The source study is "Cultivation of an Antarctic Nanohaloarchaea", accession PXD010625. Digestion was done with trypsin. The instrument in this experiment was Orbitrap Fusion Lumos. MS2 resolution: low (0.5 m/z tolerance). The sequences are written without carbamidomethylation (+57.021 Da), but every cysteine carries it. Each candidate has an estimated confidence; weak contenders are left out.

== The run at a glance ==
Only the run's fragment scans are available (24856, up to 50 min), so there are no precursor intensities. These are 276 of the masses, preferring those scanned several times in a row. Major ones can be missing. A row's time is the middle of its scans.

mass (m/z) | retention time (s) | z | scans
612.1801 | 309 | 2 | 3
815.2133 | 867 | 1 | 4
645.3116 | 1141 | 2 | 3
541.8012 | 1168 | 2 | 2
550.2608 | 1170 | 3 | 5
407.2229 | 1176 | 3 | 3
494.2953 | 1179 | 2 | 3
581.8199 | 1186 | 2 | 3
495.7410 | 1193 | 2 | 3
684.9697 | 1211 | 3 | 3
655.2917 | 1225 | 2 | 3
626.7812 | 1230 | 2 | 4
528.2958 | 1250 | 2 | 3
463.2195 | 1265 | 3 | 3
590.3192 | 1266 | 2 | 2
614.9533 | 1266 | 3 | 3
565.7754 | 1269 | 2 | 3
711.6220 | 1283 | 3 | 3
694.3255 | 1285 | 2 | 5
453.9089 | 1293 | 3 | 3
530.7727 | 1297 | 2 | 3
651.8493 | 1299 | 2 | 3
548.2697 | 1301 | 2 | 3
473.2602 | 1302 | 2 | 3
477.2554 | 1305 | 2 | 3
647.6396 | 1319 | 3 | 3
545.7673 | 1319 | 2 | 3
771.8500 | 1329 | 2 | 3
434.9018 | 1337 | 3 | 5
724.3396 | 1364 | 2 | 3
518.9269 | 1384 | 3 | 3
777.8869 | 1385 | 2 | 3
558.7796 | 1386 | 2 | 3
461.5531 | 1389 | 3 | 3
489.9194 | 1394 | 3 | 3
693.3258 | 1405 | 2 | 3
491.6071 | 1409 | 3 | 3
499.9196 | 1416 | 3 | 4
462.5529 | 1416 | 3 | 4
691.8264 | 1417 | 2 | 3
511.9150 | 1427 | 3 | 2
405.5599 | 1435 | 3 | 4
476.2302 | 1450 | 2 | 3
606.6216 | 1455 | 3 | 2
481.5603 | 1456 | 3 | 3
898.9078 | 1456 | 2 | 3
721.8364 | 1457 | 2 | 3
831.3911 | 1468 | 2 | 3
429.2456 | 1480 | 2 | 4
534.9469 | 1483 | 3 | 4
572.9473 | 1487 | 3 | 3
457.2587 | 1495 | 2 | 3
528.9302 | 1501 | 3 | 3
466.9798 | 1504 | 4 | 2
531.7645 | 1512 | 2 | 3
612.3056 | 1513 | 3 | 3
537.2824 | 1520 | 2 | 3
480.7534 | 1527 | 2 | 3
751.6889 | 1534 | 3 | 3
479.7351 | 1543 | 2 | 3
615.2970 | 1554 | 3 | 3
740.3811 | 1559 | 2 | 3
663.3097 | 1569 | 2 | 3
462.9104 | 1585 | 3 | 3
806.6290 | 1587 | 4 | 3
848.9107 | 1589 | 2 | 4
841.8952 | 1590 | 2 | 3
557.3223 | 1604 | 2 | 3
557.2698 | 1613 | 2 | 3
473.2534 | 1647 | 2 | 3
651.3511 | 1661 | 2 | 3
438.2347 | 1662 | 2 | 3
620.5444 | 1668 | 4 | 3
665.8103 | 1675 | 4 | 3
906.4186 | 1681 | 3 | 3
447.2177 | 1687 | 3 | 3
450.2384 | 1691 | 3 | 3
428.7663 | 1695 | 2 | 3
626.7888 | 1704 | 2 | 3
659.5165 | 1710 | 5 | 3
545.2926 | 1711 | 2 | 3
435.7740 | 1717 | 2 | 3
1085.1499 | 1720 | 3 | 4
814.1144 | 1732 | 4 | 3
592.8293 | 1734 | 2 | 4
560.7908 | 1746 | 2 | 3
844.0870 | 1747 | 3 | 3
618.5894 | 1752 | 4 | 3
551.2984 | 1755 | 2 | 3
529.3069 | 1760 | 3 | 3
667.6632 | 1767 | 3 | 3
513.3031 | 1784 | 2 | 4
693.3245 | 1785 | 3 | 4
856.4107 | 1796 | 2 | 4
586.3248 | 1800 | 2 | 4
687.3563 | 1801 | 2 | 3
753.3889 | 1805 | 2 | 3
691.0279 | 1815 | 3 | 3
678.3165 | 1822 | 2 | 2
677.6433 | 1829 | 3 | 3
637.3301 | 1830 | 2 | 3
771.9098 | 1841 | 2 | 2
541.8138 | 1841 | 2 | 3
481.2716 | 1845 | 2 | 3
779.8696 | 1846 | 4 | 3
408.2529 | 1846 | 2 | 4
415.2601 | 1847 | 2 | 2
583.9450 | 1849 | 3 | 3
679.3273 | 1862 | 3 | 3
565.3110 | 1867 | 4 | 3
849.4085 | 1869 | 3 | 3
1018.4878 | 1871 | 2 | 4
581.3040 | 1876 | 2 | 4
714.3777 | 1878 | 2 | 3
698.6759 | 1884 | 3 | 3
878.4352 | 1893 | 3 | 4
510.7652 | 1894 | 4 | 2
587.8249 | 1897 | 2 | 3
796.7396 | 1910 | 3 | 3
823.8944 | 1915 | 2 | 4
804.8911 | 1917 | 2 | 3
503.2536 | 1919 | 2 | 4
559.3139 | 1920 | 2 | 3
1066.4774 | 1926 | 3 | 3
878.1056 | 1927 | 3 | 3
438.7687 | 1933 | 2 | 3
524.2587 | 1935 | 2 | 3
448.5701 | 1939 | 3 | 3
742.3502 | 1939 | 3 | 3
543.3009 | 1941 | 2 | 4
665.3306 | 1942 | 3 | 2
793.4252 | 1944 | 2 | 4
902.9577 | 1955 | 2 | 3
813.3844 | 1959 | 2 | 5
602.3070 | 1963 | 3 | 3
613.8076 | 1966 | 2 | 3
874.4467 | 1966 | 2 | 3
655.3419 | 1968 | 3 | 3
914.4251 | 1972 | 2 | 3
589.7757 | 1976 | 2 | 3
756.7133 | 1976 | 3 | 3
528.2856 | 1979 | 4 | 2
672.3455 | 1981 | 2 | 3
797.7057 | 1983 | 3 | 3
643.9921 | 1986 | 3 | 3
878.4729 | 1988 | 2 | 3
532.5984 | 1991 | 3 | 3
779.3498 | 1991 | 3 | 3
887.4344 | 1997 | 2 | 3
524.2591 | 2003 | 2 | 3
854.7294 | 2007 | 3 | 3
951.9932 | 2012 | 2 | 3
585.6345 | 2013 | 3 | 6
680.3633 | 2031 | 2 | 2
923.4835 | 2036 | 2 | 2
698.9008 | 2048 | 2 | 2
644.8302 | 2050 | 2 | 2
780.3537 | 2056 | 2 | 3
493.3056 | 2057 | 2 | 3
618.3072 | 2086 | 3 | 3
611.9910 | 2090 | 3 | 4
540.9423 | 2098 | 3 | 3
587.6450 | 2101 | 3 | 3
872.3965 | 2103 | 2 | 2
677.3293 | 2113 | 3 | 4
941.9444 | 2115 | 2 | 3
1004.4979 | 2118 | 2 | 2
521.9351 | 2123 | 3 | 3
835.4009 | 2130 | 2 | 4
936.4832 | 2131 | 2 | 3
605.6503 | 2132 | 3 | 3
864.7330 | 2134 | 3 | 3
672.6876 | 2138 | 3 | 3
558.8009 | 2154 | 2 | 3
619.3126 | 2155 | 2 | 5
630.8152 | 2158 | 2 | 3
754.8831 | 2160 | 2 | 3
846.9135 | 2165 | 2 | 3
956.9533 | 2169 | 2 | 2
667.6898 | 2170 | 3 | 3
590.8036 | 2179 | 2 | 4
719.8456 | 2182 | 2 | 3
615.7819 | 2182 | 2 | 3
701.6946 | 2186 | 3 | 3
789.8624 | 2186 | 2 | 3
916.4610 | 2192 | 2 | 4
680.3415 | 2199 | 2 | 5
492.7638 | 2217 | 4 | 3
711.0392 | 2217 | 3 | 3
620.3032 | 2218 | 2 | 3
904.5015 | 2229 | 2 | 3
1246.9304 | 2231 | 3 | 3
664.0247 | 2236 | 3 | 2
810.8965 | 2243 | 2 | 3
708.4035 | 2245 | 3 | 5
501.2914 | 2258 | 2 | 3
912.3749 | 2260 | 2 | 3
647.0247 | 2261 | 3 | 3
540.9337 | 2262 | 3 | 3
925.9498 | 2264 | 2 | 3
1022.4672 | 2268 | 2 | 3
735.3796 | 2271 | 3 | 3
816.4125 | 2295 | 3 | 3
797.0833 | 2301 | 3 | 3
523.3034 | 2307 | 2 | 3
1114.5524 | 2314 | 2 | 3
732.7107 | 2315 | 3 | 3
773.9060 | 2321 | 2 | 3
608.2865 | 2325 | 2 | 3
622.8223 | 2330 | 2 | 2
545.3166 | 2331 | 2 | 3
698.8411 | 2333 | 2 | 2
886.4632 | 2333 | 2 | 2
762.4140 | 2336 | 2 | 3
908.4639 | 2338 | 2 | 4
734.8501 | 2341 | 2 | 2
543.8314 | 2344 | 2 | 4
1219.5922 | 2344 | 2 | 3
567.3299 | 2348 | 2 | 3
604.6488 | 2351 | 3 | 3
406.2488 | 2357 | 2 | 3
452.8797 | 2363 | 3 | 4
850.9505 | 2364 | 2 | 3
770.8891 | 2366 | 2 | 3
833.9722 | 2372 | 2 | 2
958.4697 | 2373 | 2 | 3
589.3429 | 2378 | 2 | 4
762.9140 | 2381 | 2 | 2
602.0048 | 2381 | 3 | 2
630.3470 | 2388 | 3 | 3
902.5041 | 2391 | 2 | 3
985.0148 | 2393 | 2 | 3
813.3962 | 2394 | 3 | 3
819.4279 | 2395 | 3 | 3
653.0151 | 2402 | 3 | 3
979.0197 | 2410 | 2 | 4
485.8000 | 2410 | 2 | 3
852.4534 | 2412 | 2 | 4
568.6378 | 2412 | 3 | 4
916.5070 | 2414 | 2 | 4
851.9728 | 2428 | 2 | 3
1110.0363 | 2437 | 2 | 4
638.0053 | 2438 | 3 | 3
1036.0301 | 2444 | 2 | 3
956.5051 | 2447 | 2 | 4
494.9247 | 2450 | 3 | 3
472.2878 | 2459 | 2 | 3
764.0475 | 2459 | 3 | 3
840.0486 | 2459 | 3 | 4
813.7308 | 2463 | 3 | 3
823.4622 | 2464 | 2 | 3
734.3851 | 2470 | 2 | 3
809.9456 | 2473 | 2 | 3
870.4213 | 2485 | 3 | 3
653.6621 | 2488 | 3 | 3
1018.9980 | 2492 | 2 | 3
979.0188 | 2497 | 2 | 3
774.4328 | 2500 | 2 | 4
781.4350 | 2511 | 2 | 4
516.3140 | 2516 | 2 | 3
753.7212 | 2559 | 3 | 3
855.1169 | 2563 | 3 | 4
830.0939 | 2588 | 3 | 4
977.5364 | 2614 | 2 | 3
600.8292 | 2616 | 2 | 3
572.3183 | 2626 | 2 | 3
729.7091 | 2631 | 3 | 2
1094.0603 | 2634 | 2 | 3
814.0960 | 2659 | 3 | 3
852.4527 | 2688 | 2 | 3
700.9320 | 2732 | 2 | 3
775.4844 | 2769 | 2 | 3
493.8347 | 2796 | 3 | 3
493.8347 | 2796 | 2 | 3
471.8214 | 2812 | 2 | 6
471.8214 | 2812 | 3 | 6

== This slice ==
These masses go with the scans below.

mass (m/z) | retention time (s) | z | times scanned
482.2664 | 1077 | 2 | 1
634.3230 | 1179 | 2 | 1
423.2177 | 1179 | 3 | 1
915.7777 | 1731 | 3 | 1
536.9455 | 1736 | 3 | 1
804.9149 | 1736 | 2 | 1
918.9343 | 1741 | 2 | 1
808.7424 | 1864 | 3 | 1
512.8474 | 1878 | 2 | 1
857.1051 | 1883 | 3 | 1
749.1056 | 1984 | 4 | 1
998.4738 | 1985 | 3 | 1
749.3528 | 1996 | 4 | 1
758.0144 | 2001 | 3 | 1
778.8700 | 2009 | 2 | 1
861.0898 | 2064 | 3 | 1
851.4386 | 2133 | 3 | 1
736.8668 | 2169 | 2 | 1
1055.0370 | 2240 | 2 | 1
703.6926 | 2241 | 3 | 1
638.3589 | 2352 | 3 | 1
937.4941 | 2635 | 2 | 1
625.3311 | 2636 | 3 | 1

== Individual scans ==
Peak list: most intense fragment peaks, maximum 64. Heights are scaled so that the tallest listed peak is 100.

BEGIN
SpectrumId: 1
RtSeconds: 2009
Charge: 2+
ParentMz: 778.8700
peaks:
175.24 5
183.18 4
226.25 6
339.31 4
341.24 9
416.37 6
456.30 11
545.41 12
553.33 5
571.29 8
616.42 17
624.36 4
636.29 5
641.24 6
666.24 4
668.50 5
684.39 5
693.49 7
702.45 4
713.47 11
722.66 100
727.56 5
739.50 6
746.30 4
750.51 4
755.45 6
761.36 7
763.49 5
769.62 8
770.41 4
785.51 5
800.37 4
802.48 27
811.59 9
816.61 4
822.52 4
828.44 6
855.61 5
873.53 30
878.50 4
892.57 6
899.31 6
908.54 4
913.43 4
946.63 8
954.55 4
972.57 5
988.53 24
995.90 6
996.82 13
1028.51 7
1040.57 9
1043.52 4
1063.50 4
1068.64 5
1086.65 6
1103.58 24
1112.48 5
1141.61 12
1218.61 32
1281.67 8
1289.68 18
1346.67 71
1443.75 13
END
Putative IDs: {"LPGADDDAWAELQR": 0.99}
What each peak is: y1 +R = 175.24, y3 +LQ = 416.37, y4 +E = 545.41, y5 +A = 616.42, y6 +W = 802.48, y7 +A = 873.53, y8 +D = 988.53, y9 +D = 1103.58, y10 +D = 1218.61, y11 +A = 1289.68, y12 +G = 1346.67, y13 +P = 1443.75, y13^2+ = 722.66, b4 = 339.31, b7 +DDD = 684.39, b8 +A = 755.45, b11 +WAE = 1141.61, y6-NH3 = 785.51, y7-H2O = 855.61, y13-H2O^2+ = 713.47, b7-H2O = 666.24, a2 = 183.18, a9 = 913.43

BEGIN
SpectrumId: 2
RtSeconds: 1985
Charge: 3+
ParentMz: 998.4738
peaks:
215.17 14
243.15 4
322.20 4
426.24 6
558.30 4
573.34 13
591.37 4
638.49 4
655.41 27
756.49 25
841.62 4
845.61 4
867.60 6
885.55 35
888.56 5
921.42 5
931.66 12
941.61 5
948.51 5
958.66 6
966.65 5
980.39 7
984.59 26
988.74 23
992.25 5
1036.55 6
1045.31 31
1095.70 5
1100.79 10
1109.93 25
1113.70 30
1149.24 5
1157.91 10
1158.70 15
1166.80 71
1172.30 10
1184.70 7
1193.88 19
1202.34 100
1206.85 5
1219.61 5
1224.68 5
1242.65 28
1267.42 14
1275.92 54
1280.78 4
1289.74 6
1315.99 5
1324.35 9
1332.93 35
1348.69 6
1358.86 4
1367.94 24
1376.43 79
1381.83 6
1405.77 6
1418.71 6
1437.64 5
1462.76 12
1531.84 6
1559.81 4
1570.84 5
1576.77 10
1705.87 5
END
Putative IDs: {"ELSNFANELNRENGYEEVETPHVFR": 0.99}
What each peak is: y2 +FR = 322.20, y4 +HV = 558.30, y5 +P = 655.41, y6 +T = 756.49, y7 +E = 885.55, y8 +V = 984.59, y9 +E = 1113.70, y10 +E = 1242.65, y11 +Y = 1405.77, y12 +G = 1462.76, y13 +N = 1576.77, y14 +E = 1705.87, y15^2+ +R = 931.66, y16^2+ +N = 988.74, y17^2+ +L = 1045.31, y18^2+ +E = 1109.93, y19^2+ +N = 1166.80, y20^2+ +A = 1202.34, y21^2+ +F = 1275.92, y22^2+ +N = 1332.93, y23^2+ +S = 1376.43, b2 +EL = 243.15, b5 +SNF = 591.37, b13 = 1531.84, y5-NH3 = 638.49, y8-H2O = 966.65, y9-H2O = 1095.70, y10-H2O = 1224.68, y13-NH3 = 1559.81, y18-H2O^2+ = 1100.79, b4-H2O = 426.24, b5-H2O = 573.34, b14-H2O = 1570.84, a2 = 215.17, y19-H2O^2+ or y19-NH3^2+ = 1157.91

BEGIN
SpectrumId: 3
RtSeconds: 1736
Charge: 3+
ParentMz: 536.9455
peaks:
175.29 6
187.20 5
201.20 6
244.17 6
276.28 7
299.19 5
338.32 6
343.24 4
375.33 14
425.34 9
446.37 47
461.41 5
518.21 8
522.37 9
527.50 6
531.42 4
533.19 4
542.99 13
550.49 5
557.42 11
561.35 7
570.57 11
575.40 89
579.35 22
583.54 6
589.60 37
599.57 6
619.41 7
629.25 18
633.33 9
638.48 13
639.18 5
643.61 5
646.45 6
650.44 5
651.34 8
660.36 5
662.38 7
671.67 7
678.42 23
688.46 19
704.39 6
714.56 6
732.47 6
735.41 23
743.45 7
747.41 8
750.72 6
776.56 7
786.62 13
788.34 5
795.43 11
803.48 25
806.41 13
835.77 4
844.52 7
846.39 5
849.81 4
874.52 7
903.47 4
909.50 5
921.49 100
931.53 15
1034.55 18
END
Putative IDs: {"KTEGYVGADIEAVTR": 0.99}
What each peak is: y1 +R = 175.29, y2 +T = 276.28, y3 +V = 375.33, y4 +A = 446.37, y5 +E = 575.40, y6 +I = 688.46, y7 +D = 803.48, y8 +A = 874.52, y9 +G = 931.53, b5 = 579.35, b6 +V = 678.42, b7 +G = 735.41, b8 +A = 806.41, b9 +D = 921.49, b9^2+ = 461.41, b10 +I = 1034.55, b10^2+ = 518.21, y5-H2O = 557.42, b5-H2O = 561.35, b6-H2O = 660.36, b9-H2O = 903.47, a6 = 650.44

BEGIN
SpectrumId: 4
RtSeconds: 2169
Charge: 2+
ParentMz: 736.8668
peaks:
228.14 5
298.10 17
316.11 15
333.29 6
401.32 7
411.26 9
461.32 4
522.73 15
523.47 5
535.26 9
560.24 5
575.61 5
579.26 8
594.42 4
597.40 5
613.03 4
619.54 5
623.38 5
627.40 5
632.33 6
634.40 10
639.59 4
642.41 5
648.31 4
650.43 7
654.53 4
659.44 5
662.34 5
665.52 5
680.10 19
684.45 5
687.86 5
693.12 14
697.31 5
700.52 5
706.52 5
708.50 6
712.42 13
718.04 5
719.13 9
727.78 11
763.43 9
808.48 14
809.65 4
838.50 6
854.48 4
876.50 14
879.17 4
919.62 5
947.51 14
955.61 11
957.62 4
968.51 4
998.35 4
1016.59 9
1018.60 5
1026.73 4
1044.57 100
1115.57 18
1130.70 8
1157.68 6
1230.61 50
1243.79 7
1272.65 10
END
Putative IDs: {"EADLPALEVSDWK": 0.99}
What each peak is: y2 +WK = 333.29, y4 +SD = 535.26, y5 +V = 634.40, y6 +E = 763.43, y7 +L = 876.50, y8 +A = 947.51, y9 +P = 1044.57, y9^2+ = 522.73, y10 +L = 1157.68, y11 +D = 1272.65, b3 +EAD = 316.11, b6 +LPA = 597.40, b3-H2O = 298.10, b4-H2O = 411.26, b6-H2O = 579.26, a4 = 401.32, precursor-H2O^2+ = 727.78

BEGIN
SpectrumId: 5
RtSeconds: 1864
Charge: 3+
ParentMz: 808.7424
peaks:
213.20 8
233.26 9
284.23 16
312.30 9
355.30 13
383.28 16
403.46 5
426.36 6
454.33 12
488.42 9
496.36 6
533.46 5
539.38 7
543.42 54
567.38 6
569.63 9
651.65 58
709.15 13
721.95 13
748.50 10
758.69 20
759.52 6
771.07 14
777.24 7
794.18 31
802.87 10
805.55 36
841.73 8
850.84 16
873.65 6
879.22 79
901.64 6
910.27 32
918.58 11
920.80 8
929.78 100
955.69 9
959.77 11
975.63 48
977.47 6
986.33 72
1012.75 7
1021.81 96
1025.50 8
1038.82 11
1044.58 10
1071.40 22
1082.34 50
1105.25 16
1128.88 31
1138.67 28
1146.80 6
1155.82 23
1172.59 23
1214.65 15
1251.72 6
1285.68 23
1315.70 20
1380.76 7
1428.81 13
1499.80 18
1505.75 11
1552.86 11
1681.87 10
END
Putative IDs: {"APDVALTGLAVDGSGGQTRDPEAAR": 0.99}
What each peak is: y5 = 543.42, y13^2+ = 651.65, y14^2+ +D = 709.15, y15^2+ +V = 758.69, y16^2+ +A = 794.18, y17^2+ +L = 850.84, y18^2+ +G = 879.22, y19^2+ +T = 929.78, y20^2+ +L = 986.33, y21^2+ +A = 1021.81, y22^2+ +V = 1071.40, y23^2+ +D = 1128.88, b3 +APD = 284.23, b4 +V = 383.28, b5 +A = 454.33, b6 +L = 567.38, y9-H2O = 1025.50, y17-H2O = 1681.87, y17-H2O^2+ = 841.73, y19-H2O^2+ = 920.80, y21-H2O^2+ = 1012.75, a4 = 355.30, a5 = 426.36, a6 = 539.38, precursor-H2O^3+ = 802.87

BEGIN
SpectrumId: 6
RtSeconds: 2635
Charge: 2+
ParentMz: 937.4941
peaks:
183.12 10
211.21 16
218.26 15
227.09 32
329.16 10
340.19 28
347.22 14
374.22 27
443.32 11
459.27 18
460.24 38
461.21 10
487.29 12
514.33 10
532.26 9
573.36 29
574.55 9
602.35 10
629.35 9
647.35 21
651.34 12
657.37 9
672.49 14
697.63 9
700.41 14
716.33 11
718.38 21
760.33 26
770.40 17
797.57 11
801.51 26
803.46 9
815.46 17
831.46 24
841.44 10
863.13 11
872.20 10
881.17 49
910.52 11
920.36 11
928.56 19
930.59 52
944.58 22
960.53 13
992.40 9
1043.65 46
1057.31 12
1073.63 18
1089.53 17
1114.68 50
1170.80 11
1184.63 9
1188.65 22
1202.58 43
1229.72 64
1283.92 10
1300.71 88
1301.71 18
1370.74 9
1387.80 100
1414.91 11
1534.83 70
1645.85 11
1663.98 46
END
Putative IDs: {"LPEFSADAIEEVILEAK": 0.99}
What each peak is: y2 +AK = 218.26, y3 +E = 347.22, y4 +L = 460.24, y5 +I = 573.36, y6 +V = 672.49, y7 +E = 801.51, y8 +E = 930.59, y9 +I = 1043.65, y10 +A = 1114.68, y11 +D = 1229.72, y12 +A = 1300.71, y13 +S = 1387.80, y14 +F = 1534.83, y15 +E = 1663.98, y16^2+ +P = 881.17, b2 +LP = 211.21, b3 +E = 340.19, b4 +F = 487.29, b7 +SAD = 760.33, b8 +A = 831.46, b9 +I = 944.58, b10 +E = 1073.63, b11 +E = 1202.58, b12 +V = 1301.71, y3-H2O = 329.16, y4-NH3 = 443.32, y13-NH3 = 1370.74, y15-H2O = 1645.85, b11-H2O = 1184.63, a2 = 183.12, a4 = 459.27, a8 = 803.46, precursor-H2O^2+ = 928.56, y4 isotope = 461.21, y5 isotope = 574.55

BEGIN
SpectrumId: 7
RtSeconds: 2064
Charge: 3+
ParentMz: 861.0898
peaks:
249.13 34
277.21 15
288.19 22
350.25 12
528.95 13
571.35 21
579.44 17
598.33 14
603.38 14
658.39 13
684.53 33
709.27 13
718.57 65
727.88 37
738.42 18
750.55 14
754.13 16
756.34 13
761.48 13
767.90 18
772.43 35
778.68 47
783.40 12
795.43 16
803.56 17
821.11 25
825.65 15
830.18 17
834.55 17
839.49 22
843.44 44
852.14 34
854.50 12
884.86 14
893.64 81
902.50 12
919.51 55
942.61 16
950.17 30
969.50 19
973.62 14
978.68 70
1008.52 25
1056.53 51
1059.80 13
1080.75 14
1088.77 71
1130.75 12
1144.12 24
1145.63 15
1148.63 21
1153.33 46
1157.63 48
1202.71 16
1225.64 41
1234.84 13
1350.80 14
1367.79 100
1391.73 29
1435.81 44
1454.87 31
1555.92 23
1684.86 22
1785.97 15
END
Putative IDs: unknown

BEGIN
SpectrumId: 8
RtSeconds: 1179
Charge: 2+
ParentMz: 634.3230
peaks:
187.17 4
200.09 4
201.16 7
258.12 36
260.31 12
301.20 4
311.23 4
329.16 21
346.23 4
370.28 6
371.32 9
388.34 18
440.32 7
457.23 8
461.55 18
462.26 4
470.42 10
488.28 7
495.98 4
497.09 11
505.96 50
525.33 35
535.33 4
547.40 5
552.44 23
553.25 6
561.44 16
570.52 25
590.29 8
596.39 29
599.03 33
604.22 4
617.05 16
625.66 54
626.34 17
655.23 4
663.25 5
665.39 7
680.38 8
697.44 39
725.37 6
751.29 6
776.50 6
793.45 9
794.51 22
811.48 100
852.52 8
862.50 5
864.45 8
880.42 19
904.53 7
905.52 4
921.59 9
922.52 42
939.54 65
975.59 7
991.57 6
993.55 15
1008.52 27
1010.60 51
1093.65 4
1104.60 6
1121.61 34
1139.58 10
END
Putative IDs: {"AGEAQNTAHQLK": 0.99}
What each peak is: y2 +LK = 260.31, y3 +Q = 388.34, y4 +H = 525.33, y5 +A = 596.39, y6 +T = 697.44, y7 +N = 811.48, y8 +Q = 939.54, y8^2+ = 470.42, y9 +A = 1010.60, y9^2+ = 505.96, y10 +E = 1139.58, y10^2+ = 570.52, y11^2+ +G = 599.03, b3 +AGE = 258.12, b4 +A = 329.16, b5 +Q = 457.23, b9 = 880.42, b10 +Q = 1008.52, b11 +L = 1121.61, y3-H2O = 370.28, y3-NH3 = 371.32, y6-NH3 = 680.38, y7-H2O = 793.45, y7-NH3 = 794.51, y8-H2O = 921.59, y8-NH3 = 922.52, y9-NH3 = 993.55, b4-H2O = 311.23, b5-NH3 = 440.32, b7-NH3 = 655.23, b8-H2O = 725.37, b9-H2O = 862.50, b10-NH3 = 991.57, b11-NH3 = 1104.60, a4 = 301.20, a9 = 852.52, a11 = 1093.65, b11^2+ or y10-H2O^2+ = 561.44, precursor-H2O^2+ = 625.66

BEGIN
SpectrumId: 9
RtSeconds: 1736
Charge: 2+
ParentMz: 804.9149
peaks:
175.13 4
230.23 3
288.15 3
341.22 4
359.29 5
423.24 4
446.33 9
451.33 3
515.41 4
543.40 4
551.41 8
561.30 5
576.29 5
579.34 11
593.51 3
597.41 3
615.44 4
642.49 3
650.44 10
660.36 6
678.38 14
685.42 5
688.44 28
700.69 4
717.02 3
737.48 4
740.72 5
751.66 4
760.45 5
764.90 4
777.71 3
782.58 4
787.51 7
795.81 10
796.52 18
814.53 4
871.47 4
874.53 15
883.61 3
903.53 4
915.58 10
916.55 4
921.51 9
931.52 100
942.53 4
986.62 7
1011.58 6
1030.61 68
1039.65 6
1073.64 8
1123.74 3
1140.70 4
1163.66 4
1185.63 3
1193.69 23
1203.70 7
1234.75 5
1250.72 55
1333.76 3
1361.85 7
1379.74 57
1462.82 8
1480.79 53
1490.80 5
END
The same neutral mass as scan 3, at another charge and at about the same time. The peaks in common include that scan's b5, b6, b9, y1, y4, y6, y8 and y9.
Putative IDs: {"KTEGYVGADIEAVTR": 0.99}
What each peak is: y1 +R = 175.13, y4 +AVT = 446.33, y6 +IE = 688.44, y8 +AD = 874.53, y9 +G = 931.52, y10 +V = 1030.61, y11 +Y = 1193.69, y11^2+ = 597.41, y12 +G = 1250.72, y13 +E = 1379.74, y14 +T = 1480.79, b2 +KT = 230.23, b3 +E = 359.29, b5 +GY = 579.34, b6 +V = 678.38, b9 +GAD = 921.51, b11 +IE = 1163.66, b12 +A = 1234.75, b13 +V = 1333.76, y13-H2O = 1361.85, y14-H2O = 1462.82, b3-H2O = 341.22, b5-H2O = 561.30, b6-H2O = 660.36, b9-H2O = 903.53, a5 = 551.41, a6 = 650.44, precursor-H2O^2+ = 795.81

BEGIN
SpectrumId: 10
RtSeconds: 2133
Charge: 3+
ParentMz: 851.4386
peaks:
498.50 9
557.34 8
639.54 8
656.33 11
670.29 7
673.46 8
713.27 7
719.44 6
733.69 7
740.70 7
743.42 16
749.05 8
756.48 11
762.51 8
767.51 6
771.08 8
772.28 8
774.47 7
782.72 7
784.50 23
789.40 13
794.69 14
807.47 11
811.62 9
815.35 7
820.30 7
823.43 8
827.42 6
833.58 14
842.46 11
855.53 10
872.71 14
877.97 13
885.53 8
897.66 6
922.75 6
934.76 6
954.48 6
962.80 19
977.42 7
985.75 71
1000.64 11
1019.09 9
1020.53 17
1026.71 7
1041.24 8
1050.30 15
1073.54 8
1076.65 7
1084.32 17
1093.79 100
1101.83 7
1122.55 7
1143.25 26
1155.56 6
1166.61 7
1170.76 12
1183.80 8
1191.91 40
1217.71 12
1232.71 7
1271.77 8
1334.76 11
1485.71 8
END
Putative IDs: {"VAPVSEPEAREMTEEIQSAPLLR": 0.99}
What each peak is: y4 = 498.50, y6 +SA = 656.33, y7 +Q = 784.50, y8 +I = 897.66, y9 +E = 1026.71, y10 +E = 1155.56, y15^2+ = 872.71, y17^2+ +PE = 985.75, y18^2+ +E = 1050.30, y19^2+ +S = 1093.79, y20^2+ +V = 1143.25, y21^2+ +P = 1191.91, b20^2+ = 1076.65, y7-NH3 = 767.51, y18-H2O^2+ = 1041.24, b19-H2O^2+ = 1019.09

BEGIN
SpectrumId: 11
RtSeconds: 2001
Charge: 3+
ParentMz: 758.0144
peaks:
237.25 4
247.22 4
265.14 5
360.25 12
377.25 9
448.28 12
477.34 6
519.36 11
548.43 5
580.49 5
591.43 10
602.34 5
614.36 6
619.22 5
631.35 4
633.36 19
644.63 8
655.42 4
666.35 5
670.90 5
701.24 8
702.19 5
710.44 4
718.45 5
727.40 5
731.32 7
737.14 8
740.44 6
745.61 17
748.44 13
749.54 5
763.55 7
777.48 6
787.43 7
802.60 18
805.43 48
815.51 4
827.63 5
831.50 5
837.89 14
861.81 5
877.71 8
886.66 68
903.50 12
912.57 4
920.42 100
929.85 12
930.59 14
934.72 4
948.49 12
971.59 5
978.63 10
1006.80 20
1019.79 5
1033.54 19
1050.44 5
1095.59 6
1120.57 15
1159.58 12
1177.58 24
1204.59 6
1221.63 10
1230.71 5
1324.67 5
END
Putative IDs: {"YTLVDGQGNFGSIDGDNAAAMR": 0.99}
What each peak is: y3 +AMR = 377.25, y4 +A = 448.28, y5 +A = 519.36, y6 +N = 633.36, y7 +D = 748.44, y8 +G = 805.43, y9 +D = 920.42, y10 +I = 1033.54, y11 +S = 1120.57, y12 +G = 1177.58, y13 +F = 1324.67, b2 +YT = 265.14, b4 +LV = 477.34, b7 +DGQ = 777.48, b10 +GNF = 1095.59, y7-NH3 = 731.32, y8-H2O = 787.43, y9-NH3 = 903.50, y12-H2O = 1159.58, b2-H2O = 247.22, b6-H2O = 631.35, b12-H2O = 1221.63, a2 = 237.25, b3-H2O or y3-NH3 = 360.25, b9 or b19^2+ = 948.49, y7 isotope = 749.54

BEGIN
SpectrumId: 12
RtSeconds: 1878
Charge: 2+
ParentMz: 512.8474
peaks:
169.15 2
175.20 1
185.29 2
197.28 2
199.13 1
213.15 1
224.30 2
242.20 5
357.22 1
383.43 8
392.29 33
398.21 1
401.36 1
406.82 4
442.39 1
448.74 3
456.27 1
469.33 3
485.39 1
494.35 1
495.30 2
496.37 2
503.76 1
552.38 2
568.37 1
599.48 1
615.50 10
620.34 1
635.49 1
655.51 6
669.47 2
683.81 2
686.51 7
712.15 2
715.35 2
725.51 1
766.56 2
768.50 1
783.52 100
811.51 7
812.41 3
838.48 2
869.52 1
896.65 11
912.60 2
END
Putative IDs: {"KLPATILLR": 0.99}
What each peak is: y5 = 615.50, y6 +A = 686.51, y7 +P = 783.52, y8 +L = 896.65, y8^2+ = 448.74, b2 +KL = 242.20, b2-H2O = 224.30, y7^2+ or b4-H2O = 392.29

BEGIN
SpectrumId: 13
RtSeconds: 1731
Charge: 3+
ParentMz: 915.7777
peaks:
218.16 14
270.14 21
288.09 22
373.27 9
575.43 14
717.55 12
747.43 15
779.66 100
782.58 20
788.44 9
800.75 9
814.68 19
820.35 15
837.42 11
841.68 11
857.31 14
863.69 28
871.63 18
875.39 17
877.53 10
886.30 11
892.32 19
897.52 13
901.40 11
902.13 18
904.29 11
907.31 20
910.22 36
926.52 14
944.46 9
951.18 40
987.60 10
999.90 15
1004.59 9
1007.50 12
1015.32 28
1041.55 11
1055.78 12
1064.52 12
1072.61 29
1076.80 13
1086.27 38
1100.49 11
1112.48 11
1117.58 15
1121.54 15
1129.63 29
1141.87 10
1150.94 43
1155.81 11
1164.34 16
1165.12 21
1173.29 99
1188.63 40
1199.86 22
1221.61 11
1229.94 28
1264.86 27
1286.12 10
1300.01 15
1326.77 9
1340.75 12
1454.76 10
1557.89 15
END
Putative IDs: {"ASEISNDKVEDARNVLQEGDEVEAK": 0.99}
What each peak is: y2 +AK = 218.16, y5 +EVE = 575.43, y7 +GD = 747.43, y9 +QE = 1004.59, y10 +L = 1117.58, y14 = 1557.89, y14^2+ = 779.66, y16^2+ +ED = 901.40, y17^2+ +V = 951.18, y18^2+ +K = 1015.32, y19^2+ +D = 1072.61, y20^2+ +N = 1129.63, y21^2+ +S = 1173.29, y21^3+ = 782.58, y22^2+ +I = 1229.94, y22^3+ = 820.35, b3 +ASE = 288.09, b9 = 944.46, b11 +ED = 1188.63, b16^2+ = 871.63, b18^2+ +QE = 999.90, b20^2+ +GD = 1086.27, b21^2+ +E = 1150.94, b23^2+ +VE = 1264.86, b24^2+ +A = 1300.01, y10-NH3 = 1100.49, b3-H2O = 270.14, y24^3+ or y16-H2O^2+ = 892.32, b9-H2O or b17-H2O^2+ = 926.52, precursor-H2O^3+ = 910.22

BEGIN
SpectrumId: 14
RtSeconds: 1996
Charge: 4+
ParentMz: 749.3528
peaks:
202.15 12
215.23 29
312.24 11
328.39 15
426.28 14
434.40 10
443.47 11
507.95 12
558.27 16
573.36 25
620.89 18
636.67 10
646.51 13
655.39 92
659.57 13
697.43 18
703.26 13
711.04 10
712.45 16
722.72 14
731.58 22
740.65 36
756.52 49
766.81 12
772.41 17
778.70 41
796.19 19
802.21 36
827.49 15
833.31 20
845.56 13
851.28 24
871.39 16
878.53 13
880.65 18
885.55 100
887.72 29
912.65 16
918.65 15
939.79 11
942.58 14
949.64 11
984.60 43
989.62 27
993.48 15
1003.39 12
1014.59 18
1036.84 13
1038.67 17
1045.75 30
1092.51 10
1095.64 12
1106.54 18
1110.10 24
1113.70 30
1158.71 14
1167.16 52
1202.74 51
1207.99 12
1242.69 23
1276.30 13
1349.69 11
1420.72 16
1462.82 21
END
Relative to scan 2, this peptide measures about 0.98 Da heavier. The peaks in common include scan 2's y9, y10, y12, y17^2+, y18^2+, y19^2+, y20^2+ and y21^2+.
Putative IDs: {"ELSNFANELNREN(deam)GYEEVETPHVFR": 0.80, "ELSNFANELN(deam)RENGYEEVETPHVFR": 0.15}
What each peak is (top candidate): y4 = 558.27, y5 +P = 655.39, y5^2+ = 328.39, y6 +T = 756.52, y7 +E = 885.55, y7^2+ = 443.47, y8 +V = 984.60, y9 +E = 1113.70, y10 +E = 1242.69, y12 +GY = 1462.82, y17^2+ = 1045.75, y17^3+ = 697.43, y18^2+ +E = 1110.10, y18^3+ = 740.65, y19^2+ +N = 1167.16, y19^3+ = 778.70, y20^2+ +A = 1202.74, y20^3+ = 802.21, y21^2+ +F = 1276.30, y21^3+ = 851.28, b13^2+ = 766.81, y9-H2O = 1095.64, b3-H2O = 312.24, b4-H2O = 426.28, b5-H2O = 573.36, a2 = 215.23

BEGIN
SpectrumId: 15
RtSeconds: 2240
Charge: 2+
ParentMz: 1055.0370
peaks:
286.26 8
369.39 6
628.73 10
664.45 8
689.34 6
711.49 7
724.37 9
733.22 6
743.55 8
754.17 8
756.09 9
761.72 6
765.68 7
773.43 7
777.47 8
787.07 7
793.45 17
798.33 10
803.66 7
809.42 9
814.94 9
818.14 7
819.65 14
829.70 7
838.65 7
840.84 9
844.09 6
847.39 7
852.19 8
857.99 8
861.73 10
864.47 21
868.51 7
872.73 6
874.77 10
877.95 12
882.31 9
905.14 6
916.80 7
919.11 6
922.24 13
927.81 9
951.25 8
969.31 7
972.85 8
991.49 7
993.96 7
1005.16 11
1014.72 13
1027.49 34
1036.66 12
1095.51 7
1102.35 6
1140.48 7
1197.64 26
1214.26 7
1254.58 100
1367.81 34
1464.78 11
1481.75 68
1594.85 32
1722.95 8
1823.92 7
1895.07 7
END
Putative IDs: {"TLATQLNLGGLYAEEVCTR": 0.99}
What each peak is: y5 = 664.45, y6 +E = 793.45, y7 +A = 864.47, y8 +Y = 1027.49, y9 +L = 1140.48, y10 +G = 1197.64, y11 +G = 1254.58, y12 +L = 1367.81, y13 +N = 1481.75, y14 +L = 1594.85, y14^2+ = 798.33, y15 +Q = 1722.95, y16 +T = 1823.92, y17 +A = 1895.07, b3 +TLA = 286.26, y7-NH3 = 847.39, y13-NH3 = 1464.78, b4-H2O = 369.39, b7-H2O = 724.37, b8-NH3 = 838.65

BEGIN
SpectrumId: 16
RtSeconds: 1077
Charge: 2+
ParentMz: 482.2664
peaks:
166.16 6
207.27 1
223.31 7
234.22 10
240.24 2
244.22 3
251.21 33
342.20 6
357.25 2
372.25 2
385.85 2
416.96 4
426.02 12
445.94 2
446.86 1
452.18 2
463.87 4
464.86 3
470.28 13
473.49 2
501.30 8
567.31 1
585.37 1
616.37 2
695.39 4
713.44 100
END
Putative IDs: {"LHPDEKPK": 0.99}
What each peak is: y2 +PK = 244.22, y3 +K = 372.25, y4 +E = 501.30, y6 +PD = 713.44, y7^2+ +H = 426.02, b2 +LH = 251.21, y6-H2O = 695.39, y7-H2O^2+ = 416.96, b2-NH3 = 234.22

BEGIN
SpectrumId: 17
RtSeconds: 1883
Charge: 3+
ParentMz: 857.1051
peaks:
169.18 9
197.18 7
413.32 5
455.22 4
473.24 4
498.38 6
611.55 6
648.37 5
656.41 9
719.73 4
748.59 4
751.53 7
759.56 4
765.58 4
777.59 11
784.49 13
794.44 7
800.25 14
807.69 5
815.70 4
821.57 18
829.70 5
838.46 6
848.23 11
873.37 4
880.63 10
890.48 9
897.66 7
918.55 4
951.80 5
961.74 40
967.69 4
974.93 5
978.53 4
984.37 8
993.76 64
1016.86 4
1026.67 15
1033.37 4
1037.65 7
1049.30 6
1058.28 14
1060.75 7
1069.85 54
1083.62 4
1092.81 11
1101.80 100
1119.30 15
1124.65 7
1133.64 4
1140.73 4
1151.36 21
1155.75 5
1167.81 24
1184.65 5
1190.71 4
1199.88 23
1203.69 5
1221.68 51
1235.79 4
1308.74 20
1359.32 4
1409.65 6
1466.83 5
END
Putative IDs: {"VAPVSEPEAREM(ox)TEEIQSAPLLR isolated at M+1": 0.98}
What each peak is: y4 = 498.38, y6 +SA = 656.41, y7 +Q = 784.49, y8 +I = 897.66, y9 +E = 1026.67, y10 +E = 1155.75, y17^2+ = 993.76, y18^2+ +E = 1058.28, y19^2+ +S = 1101.80, y20^2+ +V = 1151.36, y21^2+ +P = 1199.88, y21^3+ = 800.25, y19-H2O^2+ = 1092.81, y21-H2O^2+ = 1190.71, y15^2+ or b9 = 880.63

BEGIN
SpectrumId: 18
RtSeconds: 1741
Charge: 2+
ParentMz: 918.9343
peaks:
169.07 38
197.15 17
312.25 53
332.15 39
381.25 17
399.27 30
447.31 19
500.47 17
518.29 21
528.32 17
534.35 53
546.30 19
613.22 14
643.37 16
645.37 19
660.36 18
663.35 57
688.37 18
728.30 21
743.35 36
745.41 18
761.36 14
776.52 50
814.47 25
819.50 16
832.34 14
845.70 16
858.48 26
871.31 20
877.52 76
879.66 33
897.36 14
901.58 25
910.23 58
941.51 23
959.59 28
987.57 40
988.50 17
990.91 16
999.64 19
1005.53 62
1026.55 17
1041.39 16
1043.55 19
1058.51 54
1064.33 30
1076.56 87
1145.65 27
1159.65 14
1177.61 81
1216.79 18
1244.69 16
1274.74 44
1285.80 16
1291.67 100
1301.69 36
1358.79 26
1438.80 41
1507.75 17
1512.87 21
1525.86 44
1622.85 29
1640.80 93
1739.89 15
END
Putative IDs: {"PVDSFNTAQTLESDGQK": 0.99}
What each peak is: y3 +GQK = 332.15, y4 +D = 447.31, y5 +S = 534.35, y6 +E = 663.35, y7 +L = 776.52, y8 +T = 877.52, y9 +Q = 1005.53, y10 +A = 1076.56, y11 +T = 1177.61, y12 +N = 1291.67, y13 +F = 1438.80, y14 +S = 1525.86, y15 +D = 1640.80, y16 +V = 1739.89, b2 +PV = 197.15, b3 +D = 312.25, b4 +S = 399.27, b5 +F = 546.30, b6 +N = 660.36, b7 +T = 761.36, b8 +A = 832.34, y6-H2O = 645.37, y11-H2O = 1159.65, y14-H2O = 1507.75, y15-H2O = 1622.85, b4-H2O = 381.25, b5-H2O = 528.32, b6-NH3 = 643.37, b7-H2O = 743.35, b8-H2O = 814.47, b10-H2O = 1043.55, a2 = 169.07, a5 = 518.29, precursor-H2O^2+ = 910.23

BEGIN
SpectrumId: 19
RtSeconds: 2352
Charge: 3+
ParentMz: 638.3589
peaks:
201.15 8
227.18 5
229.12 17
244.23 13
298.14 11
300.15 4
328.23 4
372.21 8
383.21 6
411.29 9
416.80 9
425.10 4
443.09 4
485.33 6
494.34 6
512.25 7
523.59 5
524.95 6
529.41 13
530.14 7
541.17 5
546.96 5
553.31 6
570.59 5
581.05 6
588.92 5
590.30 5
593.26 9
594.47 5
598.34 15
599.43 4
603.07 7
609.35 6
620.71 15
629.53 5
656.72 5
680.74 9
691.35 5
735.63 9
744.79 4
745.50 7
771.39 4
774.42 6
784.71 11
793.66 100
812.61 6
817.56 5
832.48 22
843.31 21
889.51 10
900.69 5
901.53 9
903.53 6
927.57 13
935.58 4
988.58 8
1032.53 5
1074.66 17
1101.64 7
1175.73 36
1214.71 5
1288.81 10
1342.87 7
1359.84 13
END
Putative IDs: {"LDVPEALTFDDVLLKPK": 0.99}
What each peak is: y2 +PK = 244.23, y3 +K = 372.21, y5 +LL = 598.34, y7 +DV = 812.61, y8 +D = 927.57, y9 +F = 1074.66, y10 +T = 1175.73, y11 +L = 1288.81, y12 +A = 1359.84, y12^2+ = 680.74, y14^2+ +PE = 793.66, y15^2+ +V = 843.31, y16^2+ +D = 900.69, b2 +LD = 229.12, b3 +V = 328.23, b10 = 1101.64, b14^2+ = 771.39, y2-NH3 = 227.18, y14-H2O^2+ = 784.71, b8-H2O^2+ = 411.29, a2 = 201.15, y5 isotope = 599.43

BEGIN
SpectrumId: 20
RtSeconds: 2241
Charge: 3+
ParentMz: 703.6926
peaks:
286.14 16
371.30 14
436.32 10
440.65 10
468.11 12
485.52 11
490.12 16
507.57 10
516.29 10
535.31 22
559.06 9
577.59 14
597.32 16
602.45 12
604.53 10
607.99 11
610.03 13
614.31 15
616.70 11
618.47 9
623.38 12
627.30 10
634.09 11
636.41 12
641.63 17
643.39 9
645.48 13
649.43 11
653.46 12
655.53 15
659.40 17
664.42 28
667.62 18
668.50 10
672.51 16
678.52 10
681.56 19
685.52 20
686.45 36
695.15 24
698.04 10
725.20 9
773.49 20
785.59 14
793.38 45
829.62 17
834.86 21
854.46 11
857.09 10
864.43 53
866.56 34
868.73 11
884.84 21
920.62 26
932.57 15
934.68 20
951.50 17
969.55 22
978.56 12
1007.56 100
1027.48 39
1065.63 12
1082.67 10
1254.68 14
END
The same neutral mass as scan 15, in a different charge state and at about the same time. Shared peaks include that scan's b3, y5, y6, y7, y8 and y11.
Putative IDs: {"TLATQLNLGGLYAEEVCTR": 0.99}
What each peak is: y3 +CTR = 436.32, y4 +V = 535.31, y5 +E = 664.42, y6 +E = 793.38, y7 +A = 864.43, y8 +Y = 1027.48, y11 +GGL = 1254.68, b3 +TLA = 286.14, b10 = 969.55, b10^2+ = 485.52, b11 +L = 1082.67, b12^2+ +Y = 623.38, precursor-H2O^3+ = 698.04

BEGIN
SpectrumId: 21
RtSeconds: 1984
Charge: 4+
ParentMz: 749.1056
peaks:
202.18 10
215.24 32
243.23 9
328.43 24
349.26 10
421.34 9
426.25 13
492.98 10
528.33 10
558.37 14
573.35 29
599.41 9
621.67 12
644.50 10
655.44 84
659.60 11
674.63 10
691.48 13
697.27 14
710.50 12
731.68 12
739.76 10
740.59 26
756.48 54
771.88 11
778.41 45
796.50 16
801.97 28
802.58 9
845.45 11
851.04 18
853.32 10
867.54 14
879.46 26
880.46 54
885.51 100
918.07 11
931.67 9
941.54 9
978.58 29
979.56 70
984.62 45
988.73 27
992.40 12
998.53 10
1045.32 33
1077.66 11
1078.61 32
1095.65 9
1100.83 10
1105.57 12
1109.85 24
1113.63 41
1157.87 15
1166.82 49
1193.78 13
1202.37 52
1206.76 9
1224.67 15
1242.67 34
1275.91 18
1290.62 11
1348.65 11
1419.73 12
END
Same neutral mass as scan 2, in a different charge state and at about the same time. Shared peaks include scan 2's y10, y15^2+, y16^2+, y17^2+, y18^2+, y19^2+, y20^2+ and y21^2+.
Putative IDs: {"ELSNFANELNRENGYEEVETPHVFR": 0.99}
What each peak is: y3 +VFR = 421.34, y4 +H = 558.37, y5 +P = 655.44, y5^2+ = 328.43, y6 +T = 756.48, y7 +E = 885.51, y8 +V = 984.62, y8^2+ = 492.98, y9 +E = 1113.63, y10 +E = 1242.67, y14^2+ = 853.32, y15^2+ +R = 931.67, y16^2+ +N = 988.73, y16^3+ = 659.60, y17^2+ +L = 1045.32, y17^3+ = 697.27, y18^2+ +E = 1109.85, y19^2+ +N = 1166.82, y19^3+ = 778.41, y20^2+ +A = 1202.37, y20^3+ = 801.97, y21^2+ +F = 1275.91, y21^3+ = 851.04, y23^3+ +SN = 918.07, b2 +EL = 243.23, y9-H2O = 1095.65, y10-H2O = 1224.67, y16-H2O^2+ = 979.56, b4-H2O = 426.25, b5-H2O = 573.35, a2 = 215.24, y15^3+ or y10^2+ = 621.67, y7-H2O or b15-H2O^2+ = 867.54

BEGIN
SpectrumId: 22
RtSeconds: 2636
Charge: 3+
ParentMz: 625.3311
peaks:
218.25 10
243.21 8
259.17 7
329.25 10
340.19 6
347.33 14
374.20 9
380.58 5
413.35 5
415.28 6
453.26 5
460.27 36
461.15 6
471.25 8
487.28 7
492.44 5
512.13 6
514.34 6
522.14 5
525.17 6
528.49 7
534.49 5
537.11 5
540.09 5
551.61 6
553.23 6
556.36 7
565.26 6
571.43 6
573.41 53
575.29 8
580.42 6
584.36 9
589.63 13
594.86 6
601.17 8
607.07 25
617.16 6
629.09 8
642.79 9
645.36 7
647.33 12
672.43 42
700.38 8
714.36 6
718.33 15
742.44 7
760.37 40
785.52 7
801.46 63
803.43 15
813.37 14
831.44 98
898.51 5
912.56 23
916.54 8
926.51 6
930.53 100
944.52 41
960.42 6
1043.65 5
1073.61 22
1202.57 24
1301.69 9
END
Same neutral mass as scan 6, in a different charge state and at about the same time. Recurring here: that scan's y2, y3, y4, y5, y6, y7, y8 and y9.
Putative IDs: {"LPEFSADAIEEVILEAK": 0.99}
What each peak is: y2 +AK = 218.25, y3 +E = 347.33, y4 +L = 460.27, y5 +I = 573.41, y6 +V = 672.43, y7 +E = 801.46, y8 +E = 930.53, y9 +I = 1043.65, b3 +LPE = 340.19, b4 +F = 487.28, b6 +SA = 645.36, b7 +D = 760.37, b8 +A = 831.44, b9 +I = 944.52, b10 +E = 1073.61, b11 +E = 1202.57, b12 +V = 1301.69, y3-H2O = 329.25, y8-H2O = 912.56, b7-H2O = 742.44, b8-H2O = 813.37, b9-H2O = 926.51, b10-H2O^2+ = 528.49, a8 = 803.43, y4 isotope = 461.15

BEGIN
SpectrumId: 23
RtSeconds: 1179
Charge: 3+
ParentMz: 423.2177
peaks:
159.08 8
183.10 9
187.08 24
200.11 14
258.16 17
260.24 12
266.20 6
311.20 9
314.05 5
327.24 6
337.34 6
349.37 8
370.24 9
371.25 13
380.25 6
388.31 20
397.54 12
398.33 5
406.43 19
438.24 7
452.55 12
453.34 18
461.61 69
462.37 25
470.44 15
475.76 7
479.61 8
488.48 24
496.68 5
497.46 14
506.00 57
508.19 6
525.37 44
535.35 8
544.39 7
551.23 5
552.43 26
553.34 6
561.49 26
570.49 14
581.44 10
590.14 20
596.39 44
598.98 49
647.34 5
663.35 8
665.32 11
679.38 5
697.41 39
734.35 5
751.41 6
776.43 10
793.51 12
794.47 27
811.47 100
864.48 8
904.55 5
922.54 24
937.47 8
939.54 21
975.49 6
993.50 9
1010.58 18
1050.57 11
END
Same neutral mass as scan 8, at another charge and at about the same time. The peaks in common include that scan's y6, y7, y8, y8^2+, y9, y9^2+, y10^2+ and y11^2+.
Putative IDs: {"AGEAQNTAHQLK": 0.99}
What each peak is: y2 +LK = 260.24, y3 +Q = 388.31, y4 +H = 525.37, y5 +A = 596.39, y6 +T = 697.41, y6^2+ = 349.37, y7 +N = 811.47, y7^2+ = 406.43, y8 +Q = 939.54, y8^2+ = 470.44, y9 +A = 1010.58, y9^2+ = 506.00, y10^2+ +E = 570.49, y11^2+ +G = 598.98, b3 +AGE = 258.16, y3-H2O = 370.24, y3-NH3 = 371.25, y6-H2O = 679.38, y7-H2O = 793.51, y7-NH3 = 794.47, y8-NH3 = 922.54, y9-NH3 = 993.50, b4-H2O = 311.20, b11-H2O^2+ = 552.43, b11^2+ or y10-H2O^2+ = 561.49

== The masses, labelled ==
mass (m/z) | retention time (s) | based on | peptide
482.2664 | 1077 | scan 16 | LHPDEKPK
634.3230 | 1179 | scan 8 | AGEAQNTAHQLK
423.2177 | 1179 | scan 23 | AGEAQNTAHQLK
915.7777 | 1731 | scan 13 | ASEISNDKVEDARNVLQEGDEVEAK
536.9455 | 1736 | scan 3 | KTEGYVGADIEAVTR
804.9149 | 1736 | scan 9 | KTEGYVGADIEAVTR
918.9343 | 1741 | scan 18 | PVDSFNTAQTLESDGQK
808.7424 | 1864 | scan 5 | APDVALTGLAVDGSGGQTRDPEAAR
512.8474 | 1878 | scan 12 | KLPATILLR
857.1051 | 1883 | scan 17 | VAPVSEPEAREM(ox)TEEIQSAPLLR isolated at M+1
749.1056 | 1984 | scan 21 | ELSNFANELNRENGYEEVETPHVFR
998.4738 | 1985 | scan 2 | ELSNFANELNRENGYEEVETPHVFR
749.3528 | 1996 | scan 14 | ELSNFANELNREN(deam)GYEEVETPHVFR (site uncertain)
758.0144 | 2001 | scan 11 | YTLVDGQGNFGSIDGDNAAAMR
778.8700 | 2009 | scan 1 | LPGADDDAWAELQR
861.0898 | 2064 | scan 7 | unknown
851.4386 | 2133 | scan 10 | VAPVSEPEAREMTEEIQSAPLLR
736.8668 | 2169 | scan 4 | EADLPALEVSDWK
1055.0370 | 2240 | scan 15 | TLATQLNLGGLYAEEVCTR
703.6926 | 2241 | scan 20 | TLATQLNLGGLYAEEVCTR
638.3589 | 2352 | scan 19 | LDVPEALTFDDVLLKPK
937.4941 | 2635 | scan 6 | LPEFSADAIEEVILEAK
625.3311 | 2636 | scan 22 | LPEFSADAIEEVILEAK